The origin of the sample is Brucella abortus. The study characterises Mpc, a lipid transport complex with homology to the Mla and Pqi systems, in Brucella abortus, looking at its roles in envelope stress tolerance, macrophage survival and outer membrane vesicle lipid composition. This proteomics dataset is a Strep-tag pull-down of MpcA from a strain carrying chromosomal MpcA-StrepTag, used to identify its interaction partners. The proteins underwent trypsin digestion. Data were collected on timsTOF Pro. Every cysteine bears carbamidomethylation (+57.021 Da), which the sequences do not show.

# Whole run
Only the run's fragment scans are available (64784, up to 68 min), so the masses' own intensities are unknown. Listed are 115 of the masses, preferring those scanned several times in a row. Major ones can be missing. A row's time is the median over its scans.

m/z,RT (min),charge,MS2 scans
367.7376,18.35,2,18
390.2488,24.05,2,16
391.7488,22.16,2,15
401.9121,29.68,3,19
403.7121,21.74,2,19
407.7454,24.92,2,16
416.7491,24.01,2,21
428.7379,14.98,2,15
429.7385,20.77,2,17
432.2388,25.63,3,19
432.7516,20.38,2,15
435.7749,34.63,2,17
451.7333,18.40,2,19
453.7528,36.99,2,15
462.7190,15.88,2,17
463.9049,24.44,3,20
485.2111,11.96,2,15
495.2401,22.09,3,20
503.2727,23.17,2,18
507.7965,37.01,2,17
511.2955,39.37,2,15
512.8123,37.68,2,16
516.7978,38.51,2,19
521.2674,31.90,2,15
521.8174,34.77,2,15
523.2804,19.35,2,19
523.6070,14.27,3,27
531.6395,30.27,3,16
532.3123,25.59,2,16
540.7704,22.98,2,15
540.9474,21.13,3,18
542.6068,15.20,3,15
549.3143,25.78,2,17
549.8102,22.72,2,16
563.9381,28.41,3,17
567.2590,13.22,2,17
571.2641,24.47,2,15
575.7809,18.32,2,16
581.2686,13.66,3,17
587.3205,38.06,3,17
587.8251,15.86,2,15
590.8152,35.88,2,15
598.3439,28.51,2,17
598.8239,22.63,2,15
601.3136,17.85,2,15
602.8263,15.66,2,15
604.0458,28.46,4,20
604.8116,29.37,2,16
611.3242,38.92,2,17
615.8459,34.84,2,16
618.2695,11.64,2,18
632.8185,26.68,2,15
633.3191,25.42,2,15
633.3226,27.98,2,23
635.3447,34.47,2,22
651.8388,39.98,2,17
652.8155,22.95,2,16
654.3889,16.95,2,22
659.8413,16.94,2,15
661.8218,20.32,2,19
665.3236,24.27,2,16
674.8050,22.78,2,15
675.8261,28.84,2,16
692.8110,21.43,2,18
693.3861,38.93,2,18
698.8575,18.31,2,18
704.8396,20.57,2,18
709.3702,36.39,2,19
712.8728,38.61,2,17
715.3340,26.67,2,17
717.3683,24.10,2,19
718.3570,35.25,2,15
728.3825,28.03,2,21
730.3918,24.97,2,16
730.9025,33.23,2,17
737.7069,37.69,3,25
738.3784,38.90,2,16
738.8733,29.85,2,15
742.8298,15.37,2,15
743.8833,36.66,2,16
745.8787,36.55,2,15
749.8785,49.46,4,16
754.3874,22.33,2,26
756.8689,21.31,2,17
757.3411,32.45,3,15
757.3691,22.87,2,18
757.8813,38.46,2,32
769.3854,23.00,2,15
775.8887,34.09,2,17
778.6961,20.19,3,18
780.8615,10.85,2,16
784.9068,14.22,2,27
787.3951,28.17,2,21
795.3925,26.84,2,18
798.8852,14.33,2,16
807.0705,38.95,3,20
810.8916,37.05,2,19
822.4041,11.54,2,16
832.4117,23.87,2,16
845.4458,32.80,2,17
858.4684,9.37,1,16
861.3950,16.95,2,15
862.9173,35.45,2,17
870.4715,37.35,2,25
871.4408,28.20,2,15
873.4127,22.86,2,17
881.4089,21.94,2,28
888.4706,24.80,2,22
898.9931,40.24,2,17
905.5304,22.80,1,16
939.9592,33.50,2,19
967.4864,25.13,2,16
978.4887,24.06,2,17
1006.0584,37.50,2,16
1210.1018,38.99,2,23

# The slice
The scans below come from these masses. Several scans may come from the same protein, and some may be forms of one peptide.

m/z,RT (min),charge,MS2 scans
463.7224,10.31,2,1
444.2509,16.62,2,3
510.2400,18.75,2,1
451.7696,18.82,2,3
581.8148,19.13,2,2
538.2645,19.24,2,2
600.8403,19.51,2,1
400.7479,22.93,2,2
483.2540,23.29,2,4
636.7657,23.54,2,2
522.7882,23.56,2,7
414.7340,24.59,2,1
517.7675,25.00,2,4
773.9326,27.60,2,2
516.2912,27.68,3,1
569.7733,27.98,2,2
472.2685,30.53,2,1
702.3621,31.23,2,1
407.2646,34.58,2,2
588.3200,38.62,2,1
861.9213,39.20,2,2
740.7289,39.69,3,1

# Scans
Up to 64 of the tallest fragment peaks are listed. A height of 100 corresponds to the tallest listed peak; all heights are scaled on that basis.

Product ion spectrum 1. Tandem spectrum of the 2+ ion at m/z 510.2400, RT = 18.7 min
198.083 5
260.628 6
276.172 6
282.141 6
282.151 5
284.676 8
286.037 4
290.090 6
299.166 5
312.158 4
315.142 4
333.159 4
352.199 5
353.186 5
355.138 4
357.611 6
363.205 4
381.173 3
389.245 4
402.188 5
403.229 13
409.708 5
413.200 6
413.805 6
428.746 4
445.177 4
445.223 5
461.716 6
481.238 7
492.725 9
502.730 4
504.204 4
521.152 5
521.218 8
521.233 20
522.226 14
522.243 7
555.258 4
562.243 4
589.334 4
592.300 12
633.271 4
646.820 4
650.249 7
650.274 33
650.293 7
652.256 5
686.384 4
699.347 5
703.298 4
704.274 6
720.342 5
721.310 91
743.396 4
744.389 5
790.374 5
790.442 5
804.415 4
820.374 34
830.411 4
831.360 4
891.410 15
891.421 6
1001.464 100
Peak annotations: 521.233 = y3+ +CWR, 650.274 = y4+ +E, 721.310 = y5+ +A, 820.374 = y6+ +V, 891.410 = y7+ +A, 299.166 = b3+ +QAV, 504.204 = y3-NH3+, 703.298 = y5-H2O+, 704.274 = y5-NH3+, 282.141 = b3-NH3+, 352.199 = b4-H2O+, 353.186 = b4-NH3+, 481.238 = b5-H2O+
Leading candidate: QAVAECWR, probability 0.99

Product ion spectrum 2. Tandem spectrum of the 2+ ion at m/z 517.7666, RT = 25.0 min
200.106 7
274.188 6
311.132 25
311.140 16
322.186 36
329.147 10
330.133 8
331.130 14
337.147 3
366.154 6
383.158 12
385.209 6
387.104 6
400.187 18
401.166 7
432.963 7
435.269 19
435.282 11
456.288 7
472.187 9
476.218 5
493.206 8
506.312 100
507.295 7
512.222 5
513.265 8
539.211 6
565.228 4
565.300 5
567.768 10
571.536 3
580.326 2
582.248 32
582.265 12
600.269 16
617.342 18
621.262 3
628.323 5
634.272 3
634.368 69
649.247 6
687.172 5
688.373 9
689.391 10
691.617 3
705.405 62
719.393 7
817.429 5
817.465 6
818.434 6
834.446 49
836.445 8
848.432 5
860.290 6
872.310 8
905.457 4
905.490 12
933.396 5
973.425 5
Peak annotations: 322.186 = y2+ +FR, 435.269 = y3+ +I, 506.312 = y4+ +A, 634.368 = y5+ +Q, 705.405 = y6+ +A, 834.446 = y7+ +E, 905.490 = y8+ +A, 330.133 = b3+ +EAE, 401.166 = b4+ +A, 600.269 = b6+ +QA, 617.342 = y5-NH3+, 688.373 = y6-NH3+, 817.429 = y7-NH3+, 383.158 = b4-H2O+, 582.248 = b6-H2O+, 329.147 = EAQ internal
Leading candidate: EAEAQAIFR, probability 0.99

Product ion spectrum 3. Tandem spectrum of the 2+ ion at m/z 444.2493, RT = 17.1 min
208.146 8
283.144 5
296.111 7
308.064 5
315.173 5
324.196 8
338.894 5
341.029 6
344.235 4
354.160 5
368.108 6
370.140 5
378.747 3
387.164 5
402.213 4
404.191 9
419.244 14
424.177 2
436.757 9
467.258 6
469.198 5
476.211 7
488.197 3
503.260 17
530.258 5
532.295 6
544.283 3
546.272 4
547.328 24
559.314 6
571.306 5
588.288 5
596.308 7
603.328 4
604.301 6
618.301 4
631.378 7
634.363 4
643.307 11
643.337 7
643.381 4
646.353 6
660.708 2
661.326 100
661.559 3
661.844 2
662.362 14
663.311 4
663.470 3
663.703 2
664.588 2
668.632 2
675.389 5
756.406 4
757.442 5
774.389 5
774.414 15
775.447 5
Peak annotations: 404.191 = y4+, 503.260 = y5+ +V, 604.301 = y6+ +T, 661.326 = y7+ +G, 774.414 = y8+ +L, 387.164 = y4-NH3+, 756.406 = y8-H2O+
Leading candidate: ILGTVGGDR, probability 0.99

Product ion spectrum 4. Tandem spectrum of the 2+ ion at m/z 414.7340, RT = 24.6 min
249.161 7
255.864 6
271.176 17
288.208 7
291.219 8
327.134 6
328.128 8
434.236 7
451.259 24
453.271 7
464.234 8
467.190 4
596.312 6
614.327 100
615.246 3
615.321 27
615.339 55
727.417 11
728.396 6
Peak annotations: 614.327 = y6+, 727.417 = y7+ +L, 596.312 = y6-H2O+
Leading candidate: TLPTSGPR, probability 0.65

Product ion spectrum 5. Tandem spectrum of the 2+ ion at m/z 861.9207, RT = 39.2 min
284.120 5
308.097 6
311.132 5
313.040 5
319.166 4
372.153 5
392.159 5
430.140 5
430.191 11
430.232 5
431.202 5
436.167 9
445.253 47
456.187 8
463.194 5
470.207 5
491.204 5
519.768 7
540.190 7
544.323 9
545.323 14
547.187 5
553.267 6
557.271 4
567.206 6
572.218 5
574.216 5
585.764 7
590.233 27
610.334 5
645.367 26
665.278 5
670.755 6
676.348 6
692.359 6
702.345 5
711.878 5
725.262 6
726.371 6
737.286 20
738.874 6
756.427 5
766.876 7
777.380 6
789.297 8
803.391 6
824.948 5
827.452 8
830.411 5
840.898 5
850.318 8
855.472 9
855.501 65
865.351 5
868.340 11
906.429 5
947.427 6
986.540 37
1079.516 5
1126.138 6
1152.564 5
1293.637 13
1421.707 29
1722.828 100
Peak annotations: 445.253 = y5+, 544.323 = y6+ +V, 645.367 = y7+ +T, 855.501 = y9+ +PL, 986.540 = y10+ +M, 1293.637 = y12+ +CF, 1421.707 = y13+ +Q, 430.191 = b4+, 590.233 = b5+ +C, 737.286 = b6+ +F, 868.340 = b7+ +M, 702.345 = y13-H2O++, 766.876 = y14-H2O++, 284.120 = b3-H2O+, 572.218 = b5-H2O+, 850.318 = b7-H2O+, 1722.828 = p+, 436.167 = QCF internal, 567.206 = QCFM internal
Leading candidate: TAEQCFMPLTVGGGVR, probability 0.99

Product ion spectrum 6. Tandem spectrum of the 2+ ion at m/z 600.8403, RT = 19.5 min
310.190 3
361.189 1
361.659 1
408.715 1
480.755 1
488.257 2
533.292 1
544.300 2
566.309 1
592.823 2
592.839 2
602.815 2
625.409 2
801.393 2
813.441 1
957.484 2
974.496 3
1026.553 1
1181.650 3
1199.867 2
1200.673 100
Peak annotations: 974.496 = y9+, 544.300 = y10++ +I, 1026.553 = b10+, 488.257 = y4-NH3+, 957.484 = y9-NH3+, 1200.673 = p+
Leading candidate: LIGSPDLSSRR, probability 0.90

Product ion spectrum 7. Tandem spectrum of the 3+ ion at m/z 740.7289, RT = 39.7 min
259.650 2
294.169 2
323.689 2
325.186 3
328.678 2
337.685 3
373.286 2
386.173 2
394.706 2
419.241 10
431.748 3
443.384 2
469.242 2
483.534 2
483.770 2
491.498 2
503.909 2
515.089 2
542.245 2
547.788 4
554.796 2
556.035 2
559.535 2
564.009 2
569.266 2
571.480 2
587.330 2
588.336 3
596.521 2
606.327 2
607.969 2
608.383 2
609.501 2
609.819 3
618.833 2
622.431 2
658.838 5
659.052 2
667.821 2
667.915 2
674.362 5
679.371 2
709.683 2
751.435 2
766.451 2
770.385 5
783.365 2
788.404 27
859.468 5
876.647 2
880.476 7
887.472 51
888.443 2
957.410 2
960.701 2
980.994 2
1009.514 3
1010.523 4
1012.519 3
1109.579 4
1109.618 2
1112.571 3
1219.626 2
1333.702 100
Peak annotations: 880.476 = y8+, 1009.514 = y9+ +E, 554.796 = y10++ +V, 618.833 = y11++ +Q, 1333.702 = y12+ +P, 419.241 = b4+, 587.330 = b6+ +PA, 294.169 = b6++, 674.362 = b7+ +S, 337.685 = b7++, 788.404 = b8+ +N, 394.706 = b8++, 887.472 = b9+ +V, 606.327 = b12++ +PQV, 980.994 = b19++, 1219.626 = y11-NH3+, 609.819 = y11-H2O++, 658.838 = y12-NH3++, 328.678 = b7-H2O++, 770.385 = b8-H2O+, 547.788 = b11-H2O++, 325.186 = VPQ internal, 469.242 = PASNV internal, 1010.523 = y9+ isotope
Leading candidate: HAPLPASNVPQVEDYSAALLK, probability 0.99

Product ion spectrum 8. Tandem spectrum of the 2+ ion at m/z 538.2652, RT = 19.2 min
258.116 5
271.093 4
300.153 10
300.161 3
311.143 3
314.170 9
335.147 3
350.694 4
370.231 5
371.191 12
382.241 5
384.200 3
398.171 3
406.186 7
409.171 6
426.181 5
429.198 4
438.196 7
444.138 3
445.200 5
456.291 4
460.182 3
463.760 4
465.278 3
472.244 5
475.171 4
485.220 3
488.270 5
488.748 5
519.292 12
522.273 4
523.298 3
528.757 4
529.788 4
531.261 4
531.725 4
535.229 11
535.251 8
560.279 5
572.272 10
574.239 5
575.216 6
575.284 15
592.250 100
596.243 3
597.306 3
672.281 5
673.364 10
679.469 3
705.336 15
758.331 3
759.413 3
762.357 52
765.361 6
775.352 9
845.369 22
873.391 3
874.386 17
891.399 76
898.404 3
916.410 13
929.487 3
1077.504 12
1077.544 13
Peak annotations: 335.147 = y2+ +CR, 406.186 = y3+ +A, 535.229 = y4+ +E, 592.250 = y5+ +G, 705.336 = y6+ +I, 762.357 = y7+ +G, 891.399 = y8+ +E, 314.170 = b3+ +AIE, 371.191 = b4+ +G, 574.239 = y5-H2O+, 873.391 = y8-H2O+, 300.153 = IEG internal
Leading candidate: AIEGIGEACR, probability 0.99

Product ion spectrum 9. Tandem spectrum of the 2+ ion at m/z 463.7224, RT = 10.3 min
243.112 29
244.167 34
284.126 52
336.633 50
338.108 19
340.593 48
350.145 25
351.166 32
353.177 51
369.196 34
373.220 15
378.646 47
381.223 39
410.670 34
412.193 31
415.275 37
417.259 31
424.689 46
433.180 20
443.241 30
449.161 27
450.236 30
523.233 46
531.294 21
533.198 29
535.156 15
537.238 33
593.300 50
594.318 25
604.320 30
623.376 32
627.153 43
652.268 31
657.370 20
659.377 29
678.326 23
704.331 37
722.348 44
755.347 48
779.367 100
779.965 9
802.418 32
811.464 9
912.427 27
Peak annotations: 244.167 = y2+ +PK, 381.223 = y3+ +H, 593.300 = y5+ +PD, 722.348 = y6+ +E, 779.367 = y7+ +G, 704.331 = y6-H2O+, 284.126 = GEP internal, 350.145 = PDH internal
Leading candidate: FGEPDHPK, probability 0.99

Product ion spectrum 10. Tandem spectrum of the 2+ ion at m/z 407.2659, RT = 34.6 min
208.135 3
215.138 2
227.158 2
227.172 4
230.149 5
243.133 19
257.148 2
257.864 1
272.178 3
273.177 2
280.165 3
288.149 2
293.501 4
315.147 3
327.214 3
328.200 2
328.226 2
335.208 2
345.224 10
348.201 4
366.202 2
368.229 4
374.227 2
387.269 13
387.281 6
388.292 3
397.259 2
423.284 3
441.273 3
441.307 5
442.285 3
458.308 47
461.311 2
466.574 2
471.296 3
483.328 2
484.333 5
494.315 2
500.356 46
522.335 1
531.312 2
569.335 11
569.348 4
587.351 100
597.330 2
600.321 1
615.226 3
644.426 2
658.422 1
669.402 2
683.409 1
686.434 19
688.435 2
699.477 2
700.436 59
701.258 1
Peak annotations: 345.224 = y3+ +IGR, 458.308 = y4+ +L, 587.351 = y5+ +E, 700.436 = y6+ +L, 227.172 = b2+ +IL, 327.214 = y3-H2O+, 328.200 = y3-NH3+, 569.335 = y5-H2O+, 683.409 = y6-NH3+, 328.226 = a3+, 215.138 = LE-CO internal, 243.133 = LE internal
Leading candidate: ILELIGR, probability 0.98

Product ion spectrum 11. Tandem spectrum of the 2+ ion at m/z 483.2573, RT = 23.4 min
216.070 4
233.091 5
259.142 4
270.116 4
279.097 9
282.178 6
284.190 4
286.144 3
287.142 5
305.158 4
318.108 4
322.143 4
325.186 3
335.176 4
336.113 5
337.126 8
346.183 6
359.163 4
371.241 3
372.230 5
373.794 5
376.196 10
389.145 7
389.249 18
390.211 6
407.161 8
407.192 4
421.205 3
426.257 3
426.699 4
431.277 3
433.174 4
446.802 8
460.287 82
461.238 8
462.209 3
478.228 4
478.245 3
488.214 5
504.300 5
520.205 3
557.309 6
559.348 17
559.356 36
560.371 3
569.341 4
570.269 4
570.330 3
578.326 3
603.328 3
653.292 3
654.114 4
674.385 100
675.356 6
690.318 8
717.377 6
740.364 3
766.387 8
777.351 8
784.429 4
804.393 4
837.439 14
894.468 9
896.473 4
Peak annotations: 389.249 = y3+ +LTR, 460.287 = y4+ +A, 559.356 = y5+ +V, 674.385 = y6+ +D, 837.439 = y7+ +Y, 894.468 = y8+ +G, 407.161 = b4+, 259.142 = y2-NH3+, 371.241 = y3-H2O+, 372.230 = y3-NH3+, 389.145 = b4-H2O+, 488.214 = b5-H2O+, 279.097 = YD internal
Leading candidate: AGYDVALTR, probability 0.99

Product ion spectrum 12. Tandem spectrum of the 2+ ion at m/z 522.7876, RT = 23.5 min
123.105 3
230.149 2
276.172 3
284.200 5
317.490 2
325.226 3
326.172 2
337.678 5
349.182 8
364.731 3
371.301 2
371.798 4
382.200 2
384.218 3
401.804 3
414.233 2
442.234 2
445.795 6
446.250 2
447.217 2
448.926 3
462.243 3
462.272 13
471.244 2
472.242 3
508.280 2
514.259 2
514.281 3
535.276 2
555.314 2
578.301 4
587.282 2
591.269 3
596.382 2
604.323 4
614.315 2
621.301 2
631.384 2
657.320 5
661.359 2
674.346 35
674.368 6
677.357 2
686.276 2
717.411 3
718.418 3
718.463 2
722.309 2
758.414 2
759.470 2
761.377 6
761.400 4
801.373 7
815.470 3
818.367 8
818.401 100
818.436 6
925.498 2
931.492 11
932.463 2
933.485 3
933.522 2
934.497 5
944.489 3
Peak annotations: 349.182 = y3+ +SSR, 462.272 = y4+ +L, 674.346 = y6+ +PD, 337.678 = y6++, 761.377 = y7+ +S, 818.401 = y8+ +G, 931.492 = y9+ +I, 284.200 = b3+ +LIG, 657.320 = y6-NH3+, 801.373 = y8-NH3+, 514.281 = p-NH3++, 326.172 = PDL internal
Leading candidate: LIGSPDLSSR, probability 0.99

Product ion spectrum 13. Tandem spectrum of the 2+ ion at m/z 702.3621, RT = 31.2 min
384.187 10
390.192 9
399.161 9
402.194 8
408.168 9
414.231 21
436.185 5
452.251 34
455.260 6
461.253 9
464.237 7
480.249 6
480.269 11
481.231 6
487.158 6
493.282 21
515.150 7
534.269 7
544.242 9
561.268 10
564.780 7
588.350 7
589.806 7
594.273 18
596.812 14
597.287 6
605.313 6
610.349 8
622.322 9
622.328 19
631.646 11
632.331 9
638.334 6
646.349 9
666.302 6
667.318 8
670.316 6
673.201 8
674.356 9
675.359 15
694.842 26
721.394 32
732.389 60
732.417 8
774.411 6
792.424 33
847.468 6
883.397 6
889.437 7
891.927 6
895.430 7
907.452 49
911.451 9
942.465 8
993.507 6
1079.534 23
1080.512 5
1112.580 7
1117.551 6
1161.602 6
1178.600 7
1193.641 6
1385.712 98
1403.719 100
Peak annotations: 493.282 = y4+, 622.322 = y5+ +E, 721.394 = y6+ +V, 792.424 = y7+ +A, 907.452 = y8+ +D, 1178.600 = y11+ +TGI, 589.806 = y11++, 638.334 = y12++ +P, 384.187 = b4+, 911.451 = b9+, 774.411 = y7-H2O+, 889.437 = y8-H2O+, 480.249 = b5-NH3+, 666.302 = b7-NH3+, 1403.719 = p+
Leading candidate: QPTGIDAVEFAQK, probability 0.99

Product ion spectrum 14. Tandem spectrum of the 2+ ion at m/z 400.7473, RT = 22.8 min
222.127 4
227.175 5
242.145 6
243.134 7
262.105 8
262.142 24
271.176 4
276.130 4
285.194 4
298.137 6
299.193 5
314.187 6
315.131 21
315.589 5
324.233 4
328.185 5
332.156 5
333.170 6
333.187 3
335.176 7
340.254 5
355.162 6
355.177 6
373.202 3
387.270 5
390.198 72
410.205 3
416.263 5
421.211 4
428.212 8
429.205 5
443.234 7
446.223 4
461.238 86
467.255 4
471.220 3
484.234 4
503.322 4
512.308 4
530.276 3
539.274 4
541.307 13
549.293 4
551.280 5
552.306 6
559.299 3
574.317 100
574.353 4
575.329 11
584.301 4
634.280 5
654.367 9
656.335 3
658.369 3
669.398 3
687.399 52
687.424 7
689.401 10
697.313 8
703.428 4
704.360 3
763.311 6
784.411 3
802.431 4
Peak annotations: 262.142 = y2+ +DK, 390.198 = y4+ +GA, 461.238 = y5+ +A, 574.317 = y6+ +L, 687.399 = y7+ +L, 227.175 = b2+ +LL, 340.254 = b3+ +L, 669.398 = y7-H2O+, 315.131 = AGAD internal
Leading candidate: LLLAGADK, probability 0.99

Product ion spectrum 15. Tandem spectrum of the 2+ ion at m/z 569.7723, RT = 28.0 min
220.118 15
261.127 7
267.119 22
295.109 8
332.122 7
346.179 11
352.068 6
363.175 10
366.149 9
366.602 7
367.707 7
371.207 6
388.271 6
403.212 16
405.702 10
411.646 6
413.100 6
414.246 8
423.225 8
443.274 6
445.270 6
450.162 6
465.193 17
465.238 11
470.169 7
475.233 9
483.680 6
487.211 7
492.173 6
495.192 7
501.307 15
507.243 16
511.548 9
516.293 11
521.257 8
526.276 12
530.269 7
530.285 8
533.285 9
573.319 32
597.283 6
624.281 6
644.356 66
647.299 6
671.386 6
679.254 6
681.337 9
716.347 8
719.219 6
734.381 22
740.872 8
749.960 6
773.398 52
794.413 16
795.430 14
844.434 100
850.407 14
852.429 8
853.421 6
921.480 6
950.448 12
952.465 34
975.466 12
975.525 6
Peak annotations: 403.212 = y3+ +PMR, 516.293 = y4+ +I, 573.319 = y5+ +G, 644.356 = y6+ +A, 773.398 = y7+ +E, 844.434 = y8+ +A, 975.466 = y9+ +M, 295.109 = b2+ +YM, 366.149 = b3+ +A, 495.192 = b4+ +E, 267.119 = a2+
Leading candidate: YMAEAGIPMR, probability 0.99

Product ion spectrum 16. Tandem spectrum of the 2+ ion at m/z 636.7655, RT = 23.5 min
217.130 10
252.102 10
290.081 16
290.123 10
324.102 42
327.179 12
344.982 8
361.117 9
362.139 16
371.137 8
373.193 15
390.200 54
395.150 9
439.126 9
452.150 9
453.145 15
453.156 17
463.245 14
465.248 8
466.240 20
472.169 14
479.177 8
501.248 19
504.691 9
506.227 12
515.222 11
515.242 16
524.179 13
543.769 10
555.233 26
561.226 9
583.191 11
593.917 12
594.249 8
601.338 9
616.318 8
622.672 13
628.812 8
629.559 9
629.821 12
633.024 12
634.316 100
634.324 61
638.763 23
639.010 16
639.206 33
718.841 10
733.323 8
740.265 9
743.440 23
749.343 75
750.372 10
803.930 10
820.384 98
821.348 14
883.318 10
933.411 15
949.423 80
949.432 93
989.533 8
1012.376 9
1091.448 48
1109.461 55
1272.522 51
Peak annotations: 390.200 = y4+, 634.316 = y6+ +PF, 749.343 = y7+ +D, 820.384 = y8+ +A, 949.423 = y9+ +E, 1109.461 = y10+ +C, 555.233 = y10++, 324.102 = b2+ +YC, 453.145 = b3+ +E, 524.179 = b4+ +A, 639.206 = b5+ +D, 883.318 = b7+ +PF, 1012.376 = b8+ +E, 616.318 = y6-H2O+, 1091.448 = y10-H2O+, 1272.522 = p+, 290.081 = CE internal, 361.117 = CEA internal
Leading candidate: YCEADPFEGGK, probability 0.99

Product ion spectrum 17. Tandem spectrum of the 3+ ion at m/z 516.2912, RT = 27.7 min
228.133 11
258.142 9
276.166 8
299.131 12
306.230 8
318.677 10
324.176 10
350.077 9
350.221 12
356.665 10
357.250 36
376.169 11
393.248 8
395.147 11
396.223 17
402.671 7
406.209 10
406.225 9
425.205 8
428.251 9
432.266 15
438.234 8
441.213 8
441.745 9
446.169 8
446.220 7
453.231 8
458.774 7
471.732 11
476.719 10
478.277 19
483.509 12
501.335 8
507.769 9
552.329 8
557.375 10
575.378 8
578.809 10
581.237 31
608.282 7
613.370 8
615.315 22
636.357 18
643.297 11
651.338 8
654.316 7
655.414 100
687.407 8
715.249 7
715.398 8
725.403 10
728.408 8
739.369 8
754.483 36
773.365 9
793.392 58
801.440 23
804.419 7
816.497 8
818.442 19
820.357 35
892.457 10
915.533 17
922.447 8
Peak annotations: 357.250 = y3+ +PIK, 655.414 = y6+ +ANL, 754.483 = y7+ +V, 350.221 = b3+ +VIH, 478.277 = b4+ +Q, 793.392 = b7+ +GEE, 892.457 = b8+ +V, 715.398 = y13-H2O++, 396.223 = ANLP internal
Leading candidate: VIHQGEEVANLPIK, probability 0.90

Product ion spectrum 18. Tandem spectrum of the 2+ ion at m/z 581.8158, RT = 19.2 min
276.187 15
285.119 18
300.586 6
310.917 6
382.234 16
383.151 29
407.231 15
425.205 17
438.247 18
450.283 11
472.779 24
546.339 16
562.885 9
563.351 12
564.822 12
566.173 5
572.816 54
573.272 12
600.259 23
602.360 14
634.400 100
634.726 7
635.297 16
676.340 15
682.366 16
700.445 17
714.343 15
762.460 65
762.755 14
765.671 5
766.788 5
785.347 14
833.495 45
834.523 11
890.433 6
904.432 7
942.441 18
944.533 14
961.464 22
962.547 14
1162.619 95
Relative to scan 2, the neutral mass is about 128.10 Da heavier. Recurring here: scan 2's b6+. Moved by the same mass: scan 2's y2+ to 450.283 (y3+ here), y4+ to 634.400 (y5+ here), y5+ to 762.460 (y6+ here), y6+ to 833.495 (y7+ here), y7+ to 962.547 (y8+ here).
Peak annotations: 450.283 = y3+ +FRK, 634.400 = y5+ +AI, 762.460 = y6+ +Q, 833.495 = y7+ +A, 962.547 = y8+ +E, 600.259 = b6+, 546.339 = y4-NH3+, 944.533 = y8-H2O+, 383.151 = b4-H2O+, 1162.619 = p+
Leading candidate: EAEAQAIFRK, probability 0.99

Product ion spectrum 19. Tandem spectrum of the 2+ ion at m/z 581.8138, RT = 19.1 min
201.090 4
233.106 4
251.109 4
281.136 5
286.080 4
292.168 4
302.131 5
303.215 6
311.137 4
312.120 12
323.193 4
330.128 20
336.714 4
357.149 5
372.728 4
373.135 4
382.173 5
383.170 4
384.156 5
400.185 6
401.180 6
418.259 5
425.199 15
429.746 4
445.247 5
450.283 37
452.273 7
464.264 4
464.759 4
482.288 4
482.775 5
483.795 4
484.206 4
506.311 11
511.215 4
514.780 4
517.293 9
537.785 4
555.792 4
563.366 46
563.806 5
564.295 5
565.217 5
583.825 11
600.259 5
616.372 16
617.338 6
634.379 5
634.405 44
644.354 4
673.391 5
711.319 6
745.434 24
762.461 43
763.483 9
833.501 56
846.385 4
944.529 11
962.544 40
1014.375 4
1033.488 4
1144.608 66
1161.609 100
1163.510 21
The same precursor as scan 18 and at about the same time. The peaks in common include scan 18's b6+, y3+, y5+, y6+, y7+ and y8+.
Peak annotations: 303.215 = y2+ +RK, 450.283 = y3+ +F, 563.366 = y4+ +I, 634.405 = y5+ +A, 762.461 = y6+ +Q, 833.501 = y7+ +A, 962.544 = y8+ +E, 517.293 = y9++ +A, 201.090 = b2+ +EA, 330.128 = b3+ +E, 600.259 = b6+ +AQA, 745.434 = y6-NH3+, 944.529 = y8-H2O+, 312.120 = b3-H2O+, 511.215 = b5-H2O+, 302.131 = a3+, 400.185 = AEAQ internal
Leading candidate: EAEAQAIFRK, probability 0.99

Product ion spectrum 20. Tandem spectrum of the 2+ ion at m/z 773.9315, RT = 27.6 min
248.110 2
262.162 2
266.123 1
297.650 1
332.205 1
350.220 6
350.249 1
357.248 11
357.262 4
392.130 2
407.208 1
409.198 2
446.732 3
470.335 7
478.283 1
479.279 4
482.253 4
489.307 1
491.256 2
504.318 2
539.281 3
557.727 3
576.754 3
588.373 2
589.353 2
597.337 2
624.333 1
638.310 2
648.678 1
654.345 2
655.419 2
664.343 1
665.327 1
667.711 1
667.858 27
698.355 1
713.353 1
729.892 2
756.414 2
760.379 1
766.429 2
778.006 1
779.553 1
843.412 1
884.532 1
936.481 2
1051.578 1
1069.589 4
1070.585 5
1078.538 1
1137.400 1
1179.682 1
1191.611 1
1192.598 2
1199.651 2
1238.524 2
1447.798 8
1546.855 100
The same neutral mass as scan 17, at another charge and at about the same time. Shared peaks include scan 17's b3+, b4+, y3+ and y6+.
Peak annotations: 357.248 = y3+ +PIK, 470.335 = y4+ +L, 655.419 = y6+ +AN, 1069.589 = y10+, 667.858 = y12++ +HQ, 1447.798 = y13+ +I, 350.220 = b3+ +VIH, 478.283 = b4+ +Q, 664.343 = b6+ +GE, 446.732 = b8++ +EV, 482.253 = b9++ +A, 1051.578 = y10-H2O+, 332.205 = b3-H2O+, 1546.855 = p+, 1070.585 = y10+ isotope
Leading candidate: VIHQGEEVANLPIK, probability 0.99

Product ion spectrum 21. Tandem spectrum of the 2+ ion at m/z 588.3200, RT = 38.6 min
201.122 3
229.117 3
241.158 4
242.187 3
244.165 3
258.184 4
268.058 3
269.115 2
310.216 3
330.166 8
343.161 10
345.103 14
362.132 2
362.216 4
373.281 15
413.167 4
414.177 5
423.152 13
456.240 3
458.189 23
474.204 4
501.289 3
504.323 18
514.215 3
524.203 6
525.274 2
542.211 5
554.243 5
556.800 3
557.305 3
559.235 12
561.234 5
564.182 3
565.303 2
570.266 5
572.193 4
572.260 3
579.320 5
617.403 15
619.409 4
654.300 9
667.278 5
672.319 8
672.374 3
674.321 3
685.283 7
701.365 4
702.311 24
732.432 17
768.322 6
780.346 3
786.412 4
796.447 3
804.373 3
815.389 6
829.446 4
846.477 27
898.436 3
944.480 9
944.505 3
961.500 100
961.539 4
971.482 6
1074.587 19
Peak annotations: no ion series assigned
Leading candidate: not identified

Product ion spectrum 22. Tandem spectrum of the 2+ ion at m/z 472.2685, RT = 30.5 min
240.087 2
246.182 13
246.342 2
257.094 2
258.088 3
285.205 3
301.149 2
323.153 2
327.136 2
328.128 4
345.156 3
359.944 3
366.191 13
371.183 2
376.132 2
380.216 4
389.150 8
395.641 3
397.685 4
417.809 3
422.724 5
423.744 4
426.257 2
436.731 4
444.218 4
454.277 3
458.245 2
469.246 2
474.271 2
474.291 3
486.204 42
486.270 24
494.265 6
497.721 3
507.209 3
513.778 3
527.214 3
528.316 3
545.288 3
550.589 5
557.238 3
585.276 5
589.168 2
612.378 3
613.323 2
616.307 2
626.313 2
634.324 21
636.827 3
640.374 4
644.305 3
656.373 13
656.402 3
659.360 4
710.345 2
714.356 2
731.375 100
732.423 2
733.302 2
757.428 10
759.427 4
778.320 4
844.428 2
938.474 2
Peak annotations: 246.182 = y2+ +VK, 474.291 = y4+ +LD, 634.324 = y5+ +C, 731.375 = y6+ +P, 366.191 = y6++, 616.307 = y5-H2O+, 714.356 = y6-NH3+, 389.150 = CLD internal, 486.204 = PCLD internal
Leading candidate: VIPCLDVK, probability 0.95

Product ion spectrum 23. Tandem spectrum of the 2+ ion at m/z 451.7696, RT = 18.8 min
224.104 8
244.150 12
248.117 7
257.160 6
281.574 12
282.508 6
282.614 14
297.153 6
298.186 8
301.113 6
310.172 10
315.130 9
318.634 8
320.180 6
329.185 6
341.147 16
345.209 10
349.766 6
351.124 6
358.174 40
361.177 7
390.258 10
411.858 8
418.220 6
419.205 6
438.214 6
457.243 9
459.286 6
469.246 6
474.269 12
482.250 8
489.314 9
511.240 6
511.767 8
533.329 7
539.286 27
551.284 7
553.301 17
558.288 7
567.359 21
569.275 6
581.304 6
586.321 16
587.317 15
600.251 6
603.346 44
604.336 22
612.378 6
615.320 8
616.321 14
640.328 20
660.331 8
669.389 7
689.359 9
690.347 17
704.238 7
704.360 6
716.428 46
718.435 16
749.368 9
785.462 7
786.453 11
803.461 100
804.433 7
Peak annotations: 603.346 = y6+, 716.428 = y7+ +I, 803.461 = y8+ +S, 586.321 = b6+, 785.462 = y8-H2O+, 640.328 = b7-NH3+, 329.185 = INT internal, 358.174 = NTAA internal
Leading candidate: VSINTAAVK, probability 0.99

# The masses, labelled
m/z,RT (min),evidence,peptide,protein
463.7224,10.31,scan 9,FGEPDHPK,purL
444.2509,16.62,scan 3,ILGTVGGDR,purL
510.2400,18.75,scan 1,QAVAECWR,purL
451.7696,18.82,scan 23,VSINTAAVK,hisF
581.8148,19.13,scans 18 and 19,EAEAQAIFRK,purL
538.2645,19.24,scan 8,AIEGIGEACR,purL
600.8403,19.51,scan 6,LIGSPDLSSRR,purL
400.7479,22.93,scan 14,LLLAGADK,hisF
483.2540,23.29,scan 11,AGYDVALTR,hisF
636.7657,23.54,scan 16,YCEADPFEGGK,purL
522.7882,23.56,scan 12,LIGSPDLSSR,purL
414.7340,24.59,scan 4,TLPTSGPR (uncertain),"purL, if the peptide is right"
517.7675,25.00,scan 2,EAEAQAIFR,purL
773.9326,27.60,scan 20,VIHQGEEVANLPIK,purL
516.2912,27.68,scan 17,VIHQGEEVANLPIK,purL
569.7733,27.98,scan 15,YMAEAGIPMR,hisF
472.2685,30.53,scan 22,VIPCLDVK,hisF
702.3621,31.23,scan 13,QPTGIDAVEFAQK,hisF
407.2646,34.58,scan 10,ILELIGR,purL
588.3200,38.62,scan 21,unlabelled,-
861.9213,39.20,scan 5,TAEQCFMPLTVGGGVR,hisF
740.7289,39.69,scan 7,HAPLPASNVPQVEDYSAALLK,purL

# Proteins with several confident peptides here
- Scans 1, 2, 3, 6, 7, 8, 9, 10, 12, 16, 17, 18, 19 and 20: 12 peptides of Phosphoribosylformylglycinamidine synthase subunit PurL (purL, Q57DR8). These scans cover residues 27-33, 135-142, 327-336, 355-368, 387-418, 463-481, 514-523 and 698-706 of its 740 residues. Scan 4 may belong here too.
- Scans 5, 11, 13, 14, 15, 22 and 23: 7 peptides of Imidazole glycerol phosphate synthase subunit HisF (hisF, Q57AH3). These scans cover residues 7-14, 70-85, 93-109, 153-165, 186-194 and 247-256 of its 261 residues.